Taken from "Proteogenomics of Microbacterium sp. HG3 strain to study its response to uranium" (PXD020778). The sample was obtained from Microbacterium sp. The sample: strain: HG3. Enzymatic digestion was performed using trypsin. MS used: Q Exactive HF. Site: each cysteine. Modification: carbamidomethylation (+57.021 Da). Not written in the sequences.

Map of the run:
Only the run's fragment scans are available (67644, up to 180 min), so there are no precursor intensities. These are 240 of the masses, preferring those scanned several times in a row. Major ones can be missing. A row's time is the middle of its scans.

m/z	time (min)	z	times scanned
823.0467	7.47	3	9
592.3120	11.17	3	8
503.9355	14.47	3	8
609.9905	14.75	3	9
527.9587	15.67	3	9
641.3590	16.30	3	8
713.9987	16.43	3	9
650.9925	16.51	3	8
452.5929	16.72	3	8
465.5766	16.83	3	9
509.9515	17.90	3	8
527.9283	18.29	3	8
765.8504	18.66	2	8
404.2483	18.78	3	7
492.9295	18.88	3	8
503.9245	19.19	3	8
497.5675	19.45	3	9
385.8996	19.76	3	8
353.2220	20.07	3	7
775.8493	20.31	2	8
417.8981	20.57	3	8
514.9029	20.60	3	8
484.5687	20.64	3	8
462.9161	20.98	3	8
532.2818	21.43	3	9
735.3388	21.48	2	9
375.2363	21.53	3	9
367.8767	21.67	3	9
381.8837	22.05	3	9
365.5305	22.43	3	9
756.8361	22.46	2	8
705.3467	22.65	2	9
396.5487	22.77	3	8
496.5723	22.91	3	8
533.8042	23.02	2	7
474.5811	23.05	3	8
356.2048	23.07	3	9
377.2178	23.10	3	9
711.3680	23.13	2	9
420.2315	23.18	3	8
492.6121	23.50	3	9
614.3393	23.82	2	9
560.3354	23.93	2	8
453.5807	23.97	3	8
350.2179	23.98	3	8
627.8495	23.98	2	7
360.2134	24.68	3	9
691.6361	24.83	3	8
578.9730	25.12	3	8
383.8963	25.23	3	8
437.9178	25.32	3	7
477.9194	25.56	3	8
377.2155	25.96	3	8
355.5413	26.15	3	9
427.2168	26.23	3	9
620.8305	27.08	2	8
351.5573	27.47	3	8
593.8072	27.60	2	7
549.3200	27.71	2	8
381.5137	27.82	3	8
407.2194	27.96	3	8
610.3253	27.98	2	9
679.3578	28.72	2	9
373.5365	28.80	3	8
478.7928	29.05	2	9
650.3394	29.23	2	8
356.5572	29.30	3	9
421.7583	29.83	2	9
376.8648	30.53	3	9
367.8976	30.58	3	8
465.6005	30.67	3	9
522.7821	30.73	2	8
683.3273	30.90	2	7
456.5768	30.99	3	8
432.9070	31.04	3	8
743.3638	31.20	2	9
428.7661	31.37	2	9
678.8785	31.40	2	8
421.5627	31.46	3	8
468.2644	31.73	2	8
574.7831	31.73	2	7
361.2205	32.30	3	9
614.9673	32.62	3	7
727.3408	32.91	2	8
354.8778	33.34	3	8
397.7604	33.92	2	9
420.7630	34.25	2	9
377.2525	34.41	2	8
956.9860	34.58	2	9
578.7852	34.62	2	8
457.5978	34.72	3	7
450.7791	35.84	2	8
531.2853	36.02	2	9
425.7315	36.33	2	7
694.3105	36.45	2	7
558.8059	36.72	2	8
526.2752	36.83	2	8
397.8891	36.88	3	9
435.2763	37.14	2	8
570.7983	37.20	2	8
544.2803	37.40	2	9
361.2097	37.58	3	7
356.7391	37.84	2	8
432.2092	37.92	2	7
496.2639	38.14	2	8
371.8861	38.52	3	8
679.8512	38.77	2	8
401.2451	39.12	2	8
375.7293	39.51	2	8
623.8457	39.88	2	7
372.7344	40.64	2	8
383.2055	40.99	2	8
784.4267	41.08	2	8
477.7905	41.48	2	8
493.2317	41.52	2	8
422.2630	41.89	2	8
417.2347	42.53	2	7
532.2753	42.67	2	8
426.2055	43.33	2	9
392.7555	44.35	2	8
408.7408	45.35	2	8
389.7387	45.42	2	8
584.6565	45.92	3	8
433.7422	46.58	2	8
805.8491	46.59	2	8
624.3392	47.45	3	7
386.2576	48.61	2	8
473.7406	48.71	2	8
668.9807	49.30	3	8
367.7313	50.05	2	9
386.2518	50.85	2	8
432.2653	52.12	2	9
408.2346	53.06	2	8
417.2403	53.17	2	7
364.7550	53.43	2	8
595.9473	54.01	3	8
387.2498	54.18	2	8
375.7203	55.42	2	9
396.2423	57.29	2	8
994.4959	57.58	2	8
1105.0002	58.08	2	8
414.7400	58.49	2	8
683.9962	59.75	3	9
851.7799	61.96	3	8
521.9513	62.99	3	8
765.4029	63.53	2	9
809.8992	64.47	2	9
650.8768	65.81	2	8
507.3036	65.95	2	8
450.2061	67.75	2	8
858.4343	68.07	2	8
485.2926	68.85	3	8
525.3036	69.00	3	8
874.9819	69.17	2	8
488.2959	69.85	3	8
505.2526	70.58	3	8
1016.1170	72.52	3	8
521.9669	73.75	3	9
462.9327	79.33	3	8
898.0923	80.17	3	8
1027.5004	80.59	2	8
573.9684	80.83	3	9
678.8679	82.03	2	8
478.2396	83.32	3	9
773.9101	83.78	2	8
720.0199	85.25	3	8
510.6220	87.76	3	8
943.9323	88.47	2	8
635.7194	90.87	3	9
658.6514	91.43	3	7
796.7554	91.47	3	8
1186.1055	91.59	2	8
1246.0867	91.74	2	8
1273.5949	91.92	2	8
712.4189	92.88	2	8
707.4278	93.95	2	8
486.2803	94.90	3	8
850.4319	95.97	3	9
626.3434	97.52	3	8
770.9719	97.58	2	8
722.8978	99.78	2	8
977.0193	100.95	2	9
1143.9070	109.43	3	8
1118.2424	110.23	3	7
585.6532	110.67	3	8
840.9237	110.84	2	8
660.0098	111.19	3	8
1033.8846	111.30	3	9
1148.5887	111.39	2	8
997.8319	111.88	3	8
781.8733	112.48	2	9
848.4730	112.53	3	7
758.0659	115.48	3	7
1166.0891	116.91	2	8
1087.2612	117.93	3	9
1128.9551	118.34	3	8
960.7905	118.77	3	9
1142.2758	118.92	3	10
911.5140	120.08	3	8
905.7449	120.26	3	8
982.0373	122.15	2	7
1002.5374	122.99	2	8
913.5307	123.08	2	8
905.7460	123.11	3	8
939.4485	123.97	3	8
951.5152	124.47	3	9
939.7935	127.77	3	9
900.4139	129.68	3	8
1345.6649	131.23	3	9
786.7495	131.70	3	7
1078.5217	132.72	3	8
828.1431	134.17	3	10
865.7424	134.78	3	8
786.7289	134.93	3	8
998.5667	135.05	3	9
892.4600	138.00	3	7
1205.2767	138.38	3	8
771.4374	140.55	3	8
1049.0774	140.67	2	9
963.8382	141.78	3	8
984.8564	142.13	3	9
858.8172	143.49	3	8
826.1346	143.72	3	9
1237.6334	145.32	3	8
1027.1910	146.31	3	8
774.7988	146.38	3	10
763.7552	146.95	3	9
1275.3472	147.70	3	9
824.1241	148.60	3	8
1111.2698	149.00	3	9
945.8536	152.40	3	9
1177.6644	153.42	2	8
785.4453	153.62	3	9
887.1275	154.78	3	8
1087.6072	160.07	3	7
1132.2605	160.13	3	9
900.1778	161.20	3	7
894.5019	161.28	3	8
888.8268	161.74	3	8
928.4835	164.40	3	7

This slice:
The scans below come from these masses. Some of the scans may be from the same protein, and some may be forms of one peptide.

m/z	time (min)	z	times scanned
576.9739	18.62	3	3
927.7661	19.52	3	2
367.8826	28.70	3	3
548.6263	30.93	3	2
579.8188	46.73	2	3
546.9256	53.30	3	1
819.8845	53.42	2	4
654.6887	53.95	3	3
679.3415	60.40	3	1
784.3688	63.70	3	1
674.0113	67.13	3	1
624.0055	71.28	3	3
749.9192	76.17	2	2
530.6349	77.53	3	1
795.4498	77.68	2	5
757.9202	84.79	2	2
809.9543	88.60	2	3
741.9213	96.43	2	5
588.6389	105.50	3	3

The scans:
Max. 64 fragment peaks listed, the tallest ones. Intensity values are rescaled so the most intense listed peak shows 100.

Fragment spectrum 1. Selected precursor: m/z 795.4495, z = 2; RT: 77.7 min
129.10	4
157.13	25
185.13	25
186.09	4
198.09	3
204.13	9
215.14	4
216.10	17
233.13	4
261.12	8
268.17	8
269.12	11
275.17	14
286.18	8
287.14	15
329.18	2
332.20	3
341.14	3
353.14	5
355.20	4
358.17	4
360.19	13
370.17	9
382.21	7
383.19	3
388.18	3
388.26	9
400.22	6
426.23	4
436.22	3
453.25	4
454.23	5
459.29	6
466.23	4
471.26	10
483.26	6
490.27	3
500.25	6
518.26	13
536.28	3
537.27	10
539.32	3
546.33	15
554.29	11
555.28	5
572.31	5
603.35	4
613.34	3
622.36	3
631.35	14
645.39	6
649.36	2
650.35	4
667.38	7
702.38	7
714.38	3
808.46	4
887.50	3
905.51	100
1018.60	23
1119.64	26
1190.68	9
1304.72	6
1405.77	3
Fragment matches: y1-18 129.10, a2 157.13, b2 185.13, internal NA 186.09, internal TN-18 198.09, y2 204.13, internal LT 215.14, internal TN 216.10, internal PY-28 233.13, internal PY 261.12, b3-18 268.17, internal TNA-18 269.12, y3 275.17, b3 286.18, internal TNA 287.14, internal LTN 329.18, internal PYV 360.19, b4-18 382.21, b4-17 383.19, internal TNAT 388.18, y4 388.26, b4 400.22, b5-18 453.25, b5-17 454.23, y5 459.29, b5 471.26, internal PYVSA 518.26, y6 546.33, b6-18 554.29, b6-17 555.28, b6 572.31, internal PYVSAI 631.35, y7 645.39, b7-18 667.38, y8 808.46, y9-18 887.50, y9 905.51, y10 1018.60, y11 1119.64, y12 1190.68, y13 1304.72, y14 1405.77
Proposed peptides:
* ALTNATLPYVSAIAGK (0.99)

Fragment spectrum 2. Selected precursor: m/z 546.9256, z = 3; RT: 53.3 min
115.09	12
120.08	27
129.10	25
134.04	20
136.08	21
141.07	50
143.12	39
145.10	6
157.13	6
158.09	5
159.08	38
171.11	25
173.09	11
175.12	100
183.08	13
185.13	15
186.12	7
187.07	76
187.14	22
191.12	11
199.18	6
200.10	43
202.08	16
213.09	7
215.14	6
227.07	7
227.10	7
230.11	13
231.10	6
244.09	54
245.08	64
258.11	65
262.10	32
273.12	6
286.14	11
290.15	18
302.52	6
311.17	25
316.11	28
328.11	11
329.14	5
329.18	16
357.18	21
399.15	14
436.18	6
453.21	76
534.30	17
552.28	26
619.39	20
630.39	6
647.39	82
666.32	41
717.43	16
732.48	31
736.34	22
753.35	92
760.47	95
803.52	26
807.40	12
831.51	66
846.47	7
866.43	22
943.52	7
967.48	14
Fragment matches: imm(Y) 136.08, y1-17 158.09, a2 159.08, y1 175.12, b2 187.07, a3 230.11, b3 258.11, y2-17 273.12, internal DAV 286.14, y2 290.15, internal ADE 316.11, a4 329.18, b4 357.18, y3-17 436.18, y3 453.21, y4 552.28, y5 666.32, y6 753.35, y7 866.43, y8 967.48
Proposed peptides:
* ADAVADETLSNVYDR (0.99)
Probably mixed in: ILKEVLPESSGVIVR, 3+, precursor 547.00. Ions: y6 630.39, y7 717.43, y8 846.47, y9 943.52

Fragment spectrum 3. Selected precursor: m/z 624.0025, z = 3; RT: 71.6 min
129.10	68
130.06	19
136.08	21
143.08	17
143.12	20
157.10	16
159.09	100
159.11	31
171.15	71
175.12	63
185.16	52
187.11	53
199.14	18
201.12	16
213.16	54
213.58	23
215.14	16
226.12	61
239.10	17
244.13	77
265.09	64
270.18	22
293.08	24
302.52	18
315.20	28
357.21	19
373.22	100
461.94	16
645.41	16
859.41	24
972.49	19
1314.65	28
Fragment matches: a2 159.11, y1 175.12, b2 187.11, b3-18 226.12, b3 244.13, internal GVL 270.18, internal SGVL 357.21, y3 373.22, y7 859.41, y8 972.49, y11 1314.65
Proposed peptides:
* VSGVLVVDQLSFHDPTR at M+1 (0.90)

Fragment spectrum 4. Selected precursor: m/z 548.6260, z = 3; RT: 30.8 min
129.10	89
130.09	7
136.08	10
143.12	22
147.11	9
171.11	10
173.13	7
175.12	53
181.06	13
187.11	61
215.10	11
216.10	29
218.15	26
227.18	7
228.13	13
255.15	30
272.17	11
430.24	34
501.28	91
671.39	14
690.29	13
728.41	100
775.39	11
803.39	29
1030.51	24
Fragment matches: internal LG-28 143.12, internal LG 171.11, y1 175.12, b2 216.10, internal LL 227.18, internal LGG 228.13, y2-17 255.15, y2 272.17, y4 430.24, y5 501.28, y7 671.39, b7 690.29, y8 728.41, a8 775.39, b8 803.39, b11 1030.51
Proposed peptides:
* SQGGRGM[+15.9949]LLGGIAGTPR (0.99)

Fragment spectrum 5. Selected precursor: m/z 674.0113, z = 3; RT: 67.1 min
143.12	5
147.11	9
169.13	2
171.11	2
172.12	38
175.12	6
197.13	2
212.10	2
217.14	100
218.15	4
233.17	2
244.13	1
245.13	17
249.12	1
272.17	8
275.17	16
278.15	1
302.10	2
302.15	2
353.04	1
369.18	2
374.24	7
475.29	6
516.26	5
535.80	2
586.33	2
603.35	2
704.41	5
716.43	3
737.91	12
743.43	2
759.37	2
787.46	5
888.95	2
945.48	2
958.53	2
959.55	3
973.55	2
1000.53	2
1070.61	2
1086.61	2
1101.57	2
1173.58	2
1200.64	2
Fragment matches: internal LG-28 143.12, y1 147.11, internal LG 171.11, a2 217.14, y2 218.15, b2 245.13, y3 275.17, internal GED 302.10, b3 302.15, y4 374.24, y5 475.29, internal DPRF 516.26, y6-17 586.33, y6 603.35, y7 716.43, y14(2+) 737.91, y8 787.46, y10 959.55
Proposed peptides:
* MLGEDPRFDATALQTVGAK (0.99)

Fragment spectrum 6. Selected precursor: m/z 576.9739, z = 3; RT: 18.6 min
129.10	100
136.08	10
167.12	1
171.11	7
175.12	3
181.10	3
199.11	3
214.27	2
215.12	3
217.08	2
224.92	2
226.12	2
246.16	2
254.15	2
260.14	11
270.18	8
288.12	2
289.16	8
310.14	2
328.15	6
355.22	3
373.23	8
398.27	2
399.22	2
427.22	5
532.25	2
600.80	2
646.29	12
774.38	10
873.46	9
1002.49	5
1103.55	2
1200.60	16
Fragment matches: y1 175.12, internal GVP 254.15, b2 260.14, internal IGV 270.18, y2 289.16, internal PTE-18 310.14, internal PTE 328.15, b3-18 355.22, b3 373.23, internal KIGV 398.27, y4 532.25, y10(2+) 600.80, y5 646.29, y6 774.38, y7 873.46, y8 1002.49, y9 1103.55, y10 1200.60
Proposed peptides:
* MKIGVPTEVKNNENR (0.99)

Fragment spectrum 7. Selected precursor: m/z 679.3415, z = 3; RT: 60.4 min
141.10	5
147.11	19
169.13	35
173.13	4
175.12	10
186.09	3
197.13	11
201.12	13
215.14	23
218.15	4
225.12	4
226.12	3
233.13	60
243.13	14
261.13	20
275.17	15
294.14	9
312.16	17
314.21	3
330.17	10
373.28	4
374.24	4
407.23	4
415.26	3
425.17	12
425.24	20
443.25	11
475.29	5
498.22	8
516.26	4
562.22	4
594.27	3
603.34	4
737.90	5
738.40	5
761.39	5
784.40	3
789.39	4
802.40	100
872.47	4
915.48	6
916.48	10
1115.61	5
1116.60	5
Compared with scan 5, this peptide measures about 15.99 Da heavier. The peaks in common include that scan's y1, y2, y3, y4, y5, y6 and y14(2+). Moved by the same mass: scan 5's b2 to 261.13.
Fragment matches: y1 147.11, b2-64 197.13, y2-17 201.12, y2 218.15, a2 233.13, b2 261.13, y3 275.17, y4 374.24, y5 475.29, b5-64 498.22, internal DPRF 516.26, b5 562.22, y6 603.34, y14(2+) 737.90, y14(2+) iso1 738.40
Proposed peptides:
* M[+15.9949]LGEDPRFDATALQTVGAK (0.90)

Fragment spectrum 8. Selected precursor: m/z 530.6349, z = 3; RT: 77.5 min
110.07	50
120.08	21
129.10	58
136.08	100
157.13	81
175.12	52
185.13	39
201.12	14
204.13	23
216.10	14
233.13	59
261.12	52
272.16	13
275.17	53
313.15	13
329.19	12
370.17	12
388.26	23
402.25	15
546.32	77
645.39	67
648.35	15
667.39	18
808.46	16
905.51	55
The same neutral mass as scan 1, in a different charge state and at about the same time. Shared peaks include scan 1's b2, y2, y3, y4, y6, y7, y8 and y9.
Fragment matches: y1-18 129.10, imm(Y) 136.08, a2 157.13, b2 185.13, y2 204.13, internal TN 216.10, internal PY-28 233.13, internal PY 261.12, internal SAI 272.16, y3 275.17, y4 388.26, y6 546.32, y7 645.39, y8 808.46, y9 905.51
Proposed peptides:
* ALTNATLPYVSAIAGK (0.99)

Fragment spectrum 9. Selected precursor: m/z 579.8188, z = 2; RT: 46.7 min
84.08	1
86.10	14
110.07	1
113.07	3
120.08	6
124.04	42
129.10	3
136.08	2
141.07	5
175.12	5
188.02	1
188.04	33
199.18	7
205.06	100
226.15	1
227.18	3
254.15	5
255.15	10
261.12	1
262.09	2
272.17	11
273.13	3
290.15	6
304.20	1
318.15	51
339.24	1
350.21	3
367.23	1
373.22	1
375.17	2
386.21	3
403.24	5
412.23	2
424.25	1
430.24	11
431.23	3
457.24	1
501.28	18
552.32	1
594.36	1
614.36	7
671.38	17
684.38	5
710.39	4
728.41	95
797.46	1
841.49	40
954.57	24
Relative to scan 4, the neutral mass is about 485.23 Da lighter. Recurring here: scan 4's y1, y2, y4, y5, y7 and y8. Moved by the same mass: that scan's b7 to 205.06 (b2 here), b8 to 318.15 (b3 here).
Fragment matches: imm(L/I) 86.10, b2-64 141.07, y1 175.12, internal LL-28 199.18, b2 205.06, internal LL 227.18, b3-64 254.15, y2-17 255.15, internal M[+15.9949]L 261.12, y2 272.17, a3 290.15, b3 318.15, b4-64 367.23, y3 373.22, a4 403.24, y4-18 412.23, b5-64 424.25, y4 430.24, b4 431.23, y5 501.28, b7-64 594.36, y6 614.36, y7 671.38, y8-18 710.39, y8 728.41, y9 841.49, y10 954.57
Proposed peptides:
* GM[+15.9949]LLGGIAGTPR (0.99)

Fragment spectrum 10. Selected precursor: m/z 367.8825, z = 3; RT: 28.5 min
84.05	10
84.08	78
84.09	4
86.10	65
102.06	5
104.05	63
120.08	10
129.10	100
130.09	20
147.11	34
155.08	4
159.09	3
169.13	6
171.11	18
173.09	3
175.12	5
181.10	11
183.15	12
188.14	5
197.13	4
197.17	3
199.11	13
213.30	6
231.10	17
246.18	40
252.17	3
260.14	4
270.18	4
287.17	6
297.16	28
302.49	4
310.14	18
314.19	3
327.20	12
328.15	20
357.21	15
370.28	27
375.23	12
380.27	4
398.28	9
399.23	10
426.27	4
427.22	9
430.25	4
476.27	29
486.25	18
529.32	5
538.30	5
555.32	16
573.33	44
Against scan 6, the neutral mass is about 627.27 Da lighter. Recurring here: scan 6's b2. Moved by the same mass, divided by the ion's charge: scan 6's y6 to 147.11 (y1 here), y9 to 476.27 (y4 here), y10 to 573.33 (y5 here), y10(2+) to 287.17 (y5(2+) here).
Fragment matches: imm(E-18) 84.05, imm(K-17) 84.08, imm(L/I) 86.10, imm(E) 102.06, imm(M) 104.05, y1-18 129.10, y1-17 130.09, y1 147.11, internal VP-28 169.13, internal IG 171.11, internal PT-18 181.10, internal VP 197.13, internal PT 199.11, internal TE 231.10, y2 246.18, b2 260.14, internal IGV 270.18, y5(2+) 287.17, internal PTE-18 310.14, internal PTE 328.15, y3-18 357.21, y3 375.23, internal KIGV 398.28, internal VPTE 427.22, b4 430.25, y4 476.27, b5 529.32, y5-18 555.32, y5 573.33
Proposed peptides:
* MKIGVPTEVK (0.99)

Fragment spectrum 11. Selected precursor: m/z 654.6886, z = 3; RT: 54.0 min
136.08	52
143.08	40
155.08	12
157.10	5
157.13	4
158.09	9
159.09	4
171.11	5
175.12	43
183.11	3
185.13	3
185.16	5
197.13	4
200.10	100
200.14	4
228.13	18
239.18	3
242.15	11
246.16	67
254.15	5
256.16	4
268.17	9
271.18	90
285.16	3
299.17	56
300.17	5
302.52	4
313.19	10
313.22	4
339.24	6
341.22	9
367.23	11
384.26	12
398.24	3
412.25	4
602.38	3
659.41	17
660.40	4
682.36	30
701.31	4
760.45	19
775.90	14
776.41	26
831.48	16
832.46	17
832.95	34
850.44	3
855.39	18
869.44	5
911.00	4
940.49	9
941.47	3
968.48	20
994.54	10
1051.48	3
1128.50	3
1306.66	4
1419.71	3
Fragment matches: b2 143.08, internal GV 157.10, internal AI-28 157.13, y1-17 158.09, internal LG 171.11, y1 175.12, internal AI 185.13, b3 200.10, internal AGV 228.13, internal LGA 242.15, y2 246.16, a4 271.18, b4 299.17, internal AIGA 313.19, internal AGVL 341.22, a5 384.26, b5 412.25, y6 682.36, y15(2+) 775.90, y15(2+) iso1 776.41, b18-17(2+) 850.44
Proposed peptides:
* AAGVLGAIGAIDRDHVAEAR (0.90)
Probably mixed in: DSNERVPGIYATGWIKR, 3+, precursor 654.68. Ions: y4 602.38, y6 760.45, y7 831.48, b8 855.39, b9 968.48

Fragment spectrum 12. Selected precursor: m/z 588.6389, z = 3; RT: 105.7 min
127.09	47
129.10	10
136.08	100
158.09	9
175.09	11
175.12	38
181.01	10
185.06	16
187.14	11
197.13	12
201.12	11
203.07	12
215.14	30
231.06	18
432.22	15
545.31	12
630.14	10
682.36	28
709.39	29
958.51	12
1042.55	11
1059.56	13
Fragment matches: imm(Y) 136.08, y1-17 158.09, y1 175.12, internal LT-28 187.14, internal LT-18 197.13, a2 203.07, internal LT 215.14, b2 231.06, y4 432.22, y5 545.31, y6 682.36, y8 958.51, y9 1059.56
Proposed peptides:
* DDLTLFTYLHLAADR (0.99)

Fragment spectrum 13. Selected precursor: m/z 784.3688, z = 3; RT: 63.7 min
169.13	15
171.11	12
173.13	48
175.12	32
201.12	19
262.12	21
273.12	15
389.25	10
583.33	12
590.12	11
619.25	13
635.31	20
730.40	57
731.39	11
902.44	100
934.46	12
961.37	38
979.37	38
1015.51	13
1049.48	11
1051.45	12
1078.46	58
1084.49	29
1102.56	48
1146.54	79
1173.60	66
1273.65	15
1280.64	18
Fragment matches: internal VA 171.11, internal SL-28 173.13, y1 175.12, internal SL 201.12, y3 389.25, y5 583.33, b5 619.25, y6 730.40, y8 902.44, b9-18 961.37, b9 979.37, b10 1078.46, y10 1102.56, y11 1173.60
Proposed peptides:
* M[+15.9949]RAEDSEGSVVASLGDFGHLTR at M+1 (0.90)

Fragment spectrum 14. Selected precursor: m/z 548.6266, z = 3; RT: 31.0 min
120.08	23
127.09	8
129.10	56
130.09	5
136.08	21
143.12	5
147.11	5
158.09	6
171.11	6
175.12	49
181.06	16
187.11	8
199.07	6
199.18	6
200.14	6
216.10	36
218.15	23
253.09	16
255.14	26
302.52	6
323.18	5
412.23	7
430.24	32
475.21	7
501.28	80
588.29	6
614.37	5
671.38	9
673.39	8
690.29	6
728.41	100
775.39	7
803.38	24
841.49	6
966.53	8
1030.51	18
Same precursor as scan 4 and at about the same time. Shared peaks include scan 4's b7, b8, b11, y1, y4, y5, y7 and y8.
Fragment matches: internal LG-28 143.12, y1-17 158.09, internal LG 171.11, y1 175.12, b2-17 199.07, b2 216.10, y2-17 255.14, y4-18 412.23, y4 430.24, y5 501.28, y6 614.37, y7 671.38, b7 690.29, y8 728.41, a8 775.39, b8 803.38, y9 841.49, b11 1030.51
Proposed peptides:
* SQGGRGM[+15.9949]LLGGIAGTPR (0.99)

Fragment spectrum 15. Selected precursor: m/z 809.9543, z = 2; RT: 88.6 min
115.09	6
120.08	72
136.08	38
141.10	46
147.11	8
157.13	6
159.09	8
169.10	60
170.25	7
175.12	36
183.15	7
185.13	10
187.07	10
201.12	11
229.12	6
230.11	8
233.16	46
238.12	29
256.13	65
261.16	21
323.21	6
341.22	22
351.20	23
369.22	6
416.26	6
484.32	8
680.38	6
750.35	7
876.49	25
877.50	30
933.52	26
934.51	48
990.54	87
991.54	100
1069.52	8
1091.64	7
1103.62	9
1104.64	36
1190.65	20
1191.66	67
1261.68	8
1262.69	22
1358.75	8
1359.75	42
Fragment matches: imm(F) 120.08, imm(Y) 136.08, y1 175.12, a2 233.16, internal PAS-18 238.12, internal PAS 256.13, b2 261.16, internal PASL 369.22, y4 416.26, y8 876.49, y9 933.52, y10 990.54, y10 iso1 991.54, y11 1103.62, y12 1190.65, y13 1261.68, y14 1358.75
Proposed peptides:
* IFPASLGGPSYLGALR (0.99)

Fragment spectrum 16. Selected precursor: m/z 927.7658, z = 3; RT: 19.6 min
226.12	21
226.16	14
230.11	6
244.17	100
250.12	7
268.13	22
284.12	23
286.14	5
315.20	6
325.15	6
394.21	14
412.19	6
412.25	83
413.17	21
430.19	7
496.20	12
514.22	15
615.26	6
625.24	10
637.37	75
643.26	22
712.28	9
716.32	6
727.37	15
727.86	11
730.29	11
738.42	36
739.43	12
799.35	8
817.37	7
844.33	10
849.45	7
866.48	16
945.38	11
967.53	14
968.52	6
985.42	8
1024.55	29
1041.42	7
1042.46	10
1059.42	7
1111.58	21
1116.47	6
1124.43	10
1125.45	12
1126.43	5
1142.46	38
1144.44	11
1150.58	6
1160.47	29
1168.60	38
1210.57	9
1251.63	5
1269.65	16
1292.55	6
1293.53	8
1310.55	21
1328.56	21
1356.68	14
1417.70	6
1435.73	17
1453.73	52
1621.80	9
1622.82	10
Fragment matches: internal PQ 226.12, y2-18 226.16, internal TQ 230.11, y2 244.17, internal PST-18 268.13, b3 284.12, internal PST 286.14, y3 315.20, internal PQPA 394.21, y4 412.25, b4 413.17, internal PSTGS 430.19, b5-18 496.20, b5 514.22, a6 615.26, b6-18 625.24, y6 637.37, b6 643.26, b7-18 712.28, y15(2+) 727.37, b7 730.29, y7 738.42, b8 844.33, y8-17 849.45, y8 866.48, b9 945.38, y9 967.53, y10 1024.55, b11-18 1041.42, b11 1059.42, y11 1111.58, b12-18 1142.46, y12-18 1150.58, b12 1160.47, y12 1168.60, y13-18 1251.63, y13 1269.65, b14-18 1310.55, b14 1328.56, y14 1356.68, y15-18 1435.73, y15 1453.73, y17 1621.80, y17 iso1 1622.82
Proposed peptides:
* PADETESNTGGTPAPSTGSGTQTPQPAPK (0.99)

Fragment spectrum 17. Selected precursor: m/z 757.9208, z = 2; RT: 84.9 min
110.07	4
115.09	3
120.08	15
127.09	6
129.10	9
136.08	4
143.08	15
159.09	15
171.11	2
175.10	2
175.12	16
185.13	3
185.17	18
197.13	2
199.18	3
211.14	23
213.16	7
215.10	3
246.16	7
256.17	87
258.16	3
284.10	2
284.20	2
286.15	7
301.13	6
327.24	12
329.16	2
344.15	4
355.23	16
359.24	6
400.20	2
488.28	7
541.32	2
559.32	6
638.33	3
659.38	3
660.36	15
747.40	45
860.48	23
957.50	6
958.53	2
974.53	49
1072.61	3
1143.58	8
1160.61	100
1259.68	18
Fragment matches: a2 115.09, b2 143.08, imm(W) 159.09, y1 175.12, internal AL 185.13, internal LV-28 185.17, internal LV 213.16, y2 246.16, b3 256.17, internal VW-28 258.16, internal ALV 284.20, internal VW 286.15, internal WN 301.13, a4 327.24, b4 355.23, y3 359.24, internal VWN 400.20, y4 488.28, b5 541.32, y5 559.32, b6-17 638.33, y6 660.36, y7 747.40, y8 860.48, y9-17 957.50, y9 974.53, y10-17 1143.58, y10 1160.61, y11 1259.68
Proposed peptides:
* AALVWNLSTAELAR (0.95)
* AALVWNISTAELAR (0.05)
The sequence fits with Ile and with Leu.

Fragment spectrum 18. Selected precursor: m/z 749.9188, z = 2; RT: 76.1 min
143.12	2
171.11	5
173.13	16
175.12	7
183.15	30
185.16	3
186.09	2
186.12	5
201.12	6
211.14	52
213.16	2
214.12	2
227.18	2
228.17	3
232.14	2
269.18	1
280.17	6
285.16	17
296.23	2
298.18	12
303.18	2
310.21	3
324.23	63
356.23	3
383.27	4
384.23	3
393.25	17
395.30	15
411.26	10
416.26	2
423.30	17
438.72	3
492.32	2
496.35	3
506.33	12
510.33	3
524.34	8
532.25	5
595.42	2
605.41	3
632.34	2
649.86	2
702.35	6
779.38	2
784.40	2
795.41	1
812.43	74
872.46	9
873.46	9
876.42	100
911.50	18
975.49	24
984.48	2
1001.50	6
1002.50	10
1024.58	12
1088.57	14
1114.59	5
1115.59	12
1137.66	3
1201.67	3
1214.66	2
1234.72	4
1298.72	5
Fragment matches: a2 173.13, y1 175.12, b2 201.12, y2 232.14, b3-18 280.17, b3 298.18, y3 303.18, internal LVP 310.21, internal LPL 324.23, a4 383.27, b4-18 393.25, b4 411.26, y4 416.26, internal PLLV 423.30, y8(2+) 438.72, a5 496.35, b5-18 506.33, b5 524.34, b6-18 605.41, y6 632.34, y12(2+) 649.86, y7 779.38, y8-64 812.43, y8 876.42, y9-64 911.50, y9 975.49, y10-64 1024.58, y10 1088.57, y11-64 1137.66, y11 1201.67, y12-64 1234.72, y12 1298.72
Proposed peptides:
* SLPLLVPM[+15.9949]SEIAGR (0.99)
Probably mixed in: VANVLEGLGIGQGDR, 2+, precursor 749.41. Ions: b2 171.11, b3 285.16, b4 384.23, y5 532.25, y7 702.35, y9 872.46, y10 1001.50, y11 1114.59

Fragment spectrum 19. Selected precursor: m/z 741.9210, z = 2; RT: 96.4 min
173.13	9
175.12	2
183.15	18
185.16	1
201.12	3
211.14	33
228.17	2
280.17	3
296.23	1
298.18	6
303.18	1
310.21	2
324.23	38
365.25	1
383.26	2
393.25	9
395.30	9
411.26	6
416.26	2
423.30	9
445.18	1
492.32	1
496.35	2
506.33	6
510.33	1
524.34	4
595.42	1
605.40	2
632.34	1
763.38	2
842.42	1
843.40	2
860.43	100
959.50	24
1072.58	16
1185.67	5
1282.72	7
Against scan 18, the neutral mass is about 16.00 Da lighter. The peaks in common include that scan's b2, b3, b4, b5, y1, y3, y4 and y6. Shifted by that mass: that scan's y7 to 763.38, y8 to 860.43, y9 to 959.50, y10 to 1072.58, y11 to 1185.67.
Fragment matches: a2 173.13, y1 175.12, internal LP-28 183.15, b2 201.12, internal LP 211.14, b3-18 280.17, b3 298.18, y3 303.18, internal LVP 310.21, internal LPL 324.23, a4 383.26, b4-18 393.25, b4 411.26, y4 416.26, internal PLLV 423.30, internal PMSE 445.18, a5 496.35, b5-18 506.33, b5 524.34, b6-18 605.40, y6 632.34, y7 763.38, y8-18 842.42, y8-17 843.40, y8 860.43, y9 959.50, y10 1072.58, y11 1185.67, y12 1282.72
Proposed peptides:
* SLPLLVPMSEIAGR (0.99)

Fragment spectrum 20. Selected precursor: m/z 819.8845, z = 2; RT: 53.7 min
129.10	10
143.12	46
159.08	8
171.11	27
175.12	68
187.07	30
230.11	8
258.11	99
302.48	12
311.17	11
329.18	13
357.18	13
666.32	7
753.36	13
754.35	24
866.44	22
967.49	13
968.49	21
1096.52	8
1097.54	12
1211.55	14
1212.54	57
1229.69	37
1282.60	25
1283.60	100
Same neutral mass as scan 2, in a different charge state and at about the same time. Recurring here: scan 2's b2, b3, b4, y1, y5, y6, y7 and y8.
Fragment matches: internal AV-28 143.12, a2 159.08, internal AV 171.11, y1 175.12, b2 187.07, a3 230.11, b3 258.11, a4 329.18, b4 357.18, y5 666.32, y6 753.36, y7 866.44, y8 967.49, y9 1096.52, y10 1211.55, y11 1282.60
Proposed peptides:
* ADAVADETLSNVYDR (0.99)

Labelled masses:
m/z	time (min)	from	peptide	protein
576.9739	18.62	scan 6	MKIGVPTEVKNNENR	ald
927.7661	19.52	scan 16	PADETESNTGGTPAPSTGSGTQTPQPAPK	-
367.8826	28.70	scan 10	MKIGVPTEVK	ald
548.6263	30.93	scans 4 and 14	SQGGRGM[+15.9949]LLGGIAGTPR	ald
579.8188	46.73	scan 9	GM[+15.9949]LLGGIAGTPR	ald
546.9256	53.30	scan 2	ADAVADETLSNVYDR	-
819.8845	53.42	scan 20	ADAVADETLSNVYDR	-
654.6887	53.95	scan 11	AAGVLGAIGAIDRDHVAEAR	-
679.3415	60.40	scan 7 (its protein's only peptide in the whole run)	M[+15.9949]LGEDPRFDATALQTVGAK	O-methyltransferase (A0A4Y4B5N3) (rests on one peptide)
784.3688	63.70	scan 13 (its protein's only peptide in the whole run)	M[+15.9949]RAEDSEGSVVASLGDFGHLTR at M+1	Uncharacterized protein (A0AAD3X7G5) (rests on one peptide)
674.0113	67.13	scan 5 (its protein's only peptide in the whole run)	MLGEDPRFDATALQTVGAK	O-methyltransferase (A0A4Y4B5N3) (rests on one peptide)
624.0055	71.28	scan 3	VSGVLVVDQLSFHDPTR at M+1	-
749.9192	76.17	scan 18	SLPLLVPM[+15.9949]SEIAGR	ald
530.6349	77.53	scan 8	ALTNATLPYVSAIAGK	ald
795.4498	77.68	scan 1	ALTNATLPYVSAIAGK	ald
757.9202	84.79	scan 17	AALVWNLSTAELAR	Ribose-5-phosphate isomerase (A0ACD4B1J0)
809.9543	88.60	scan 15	IFPASLGGPSYLGALR	Bifunctional 4-hydroxy-2-oxoglutarate aldolase/2-dehydro-3-deoxy-phosphogluconate aldolase (A0AAD3X324)
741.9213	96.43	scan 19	SLPLLVPMSEIAGR	ald
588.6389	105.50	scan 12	DDLTLFTYLHLAADR	ald

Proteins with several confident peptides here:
- Scans 1, 4, 6, 8, 9, 10, 12, 14, 18 and 19: 7 peptides of Alanine dehydrogenase (ald, A0AAJ5V9D9, Microbacterium maritypicum). These scans cover residues 1-15, 87-101, 126-139, 152-168 and 312-327 of its 364 residues.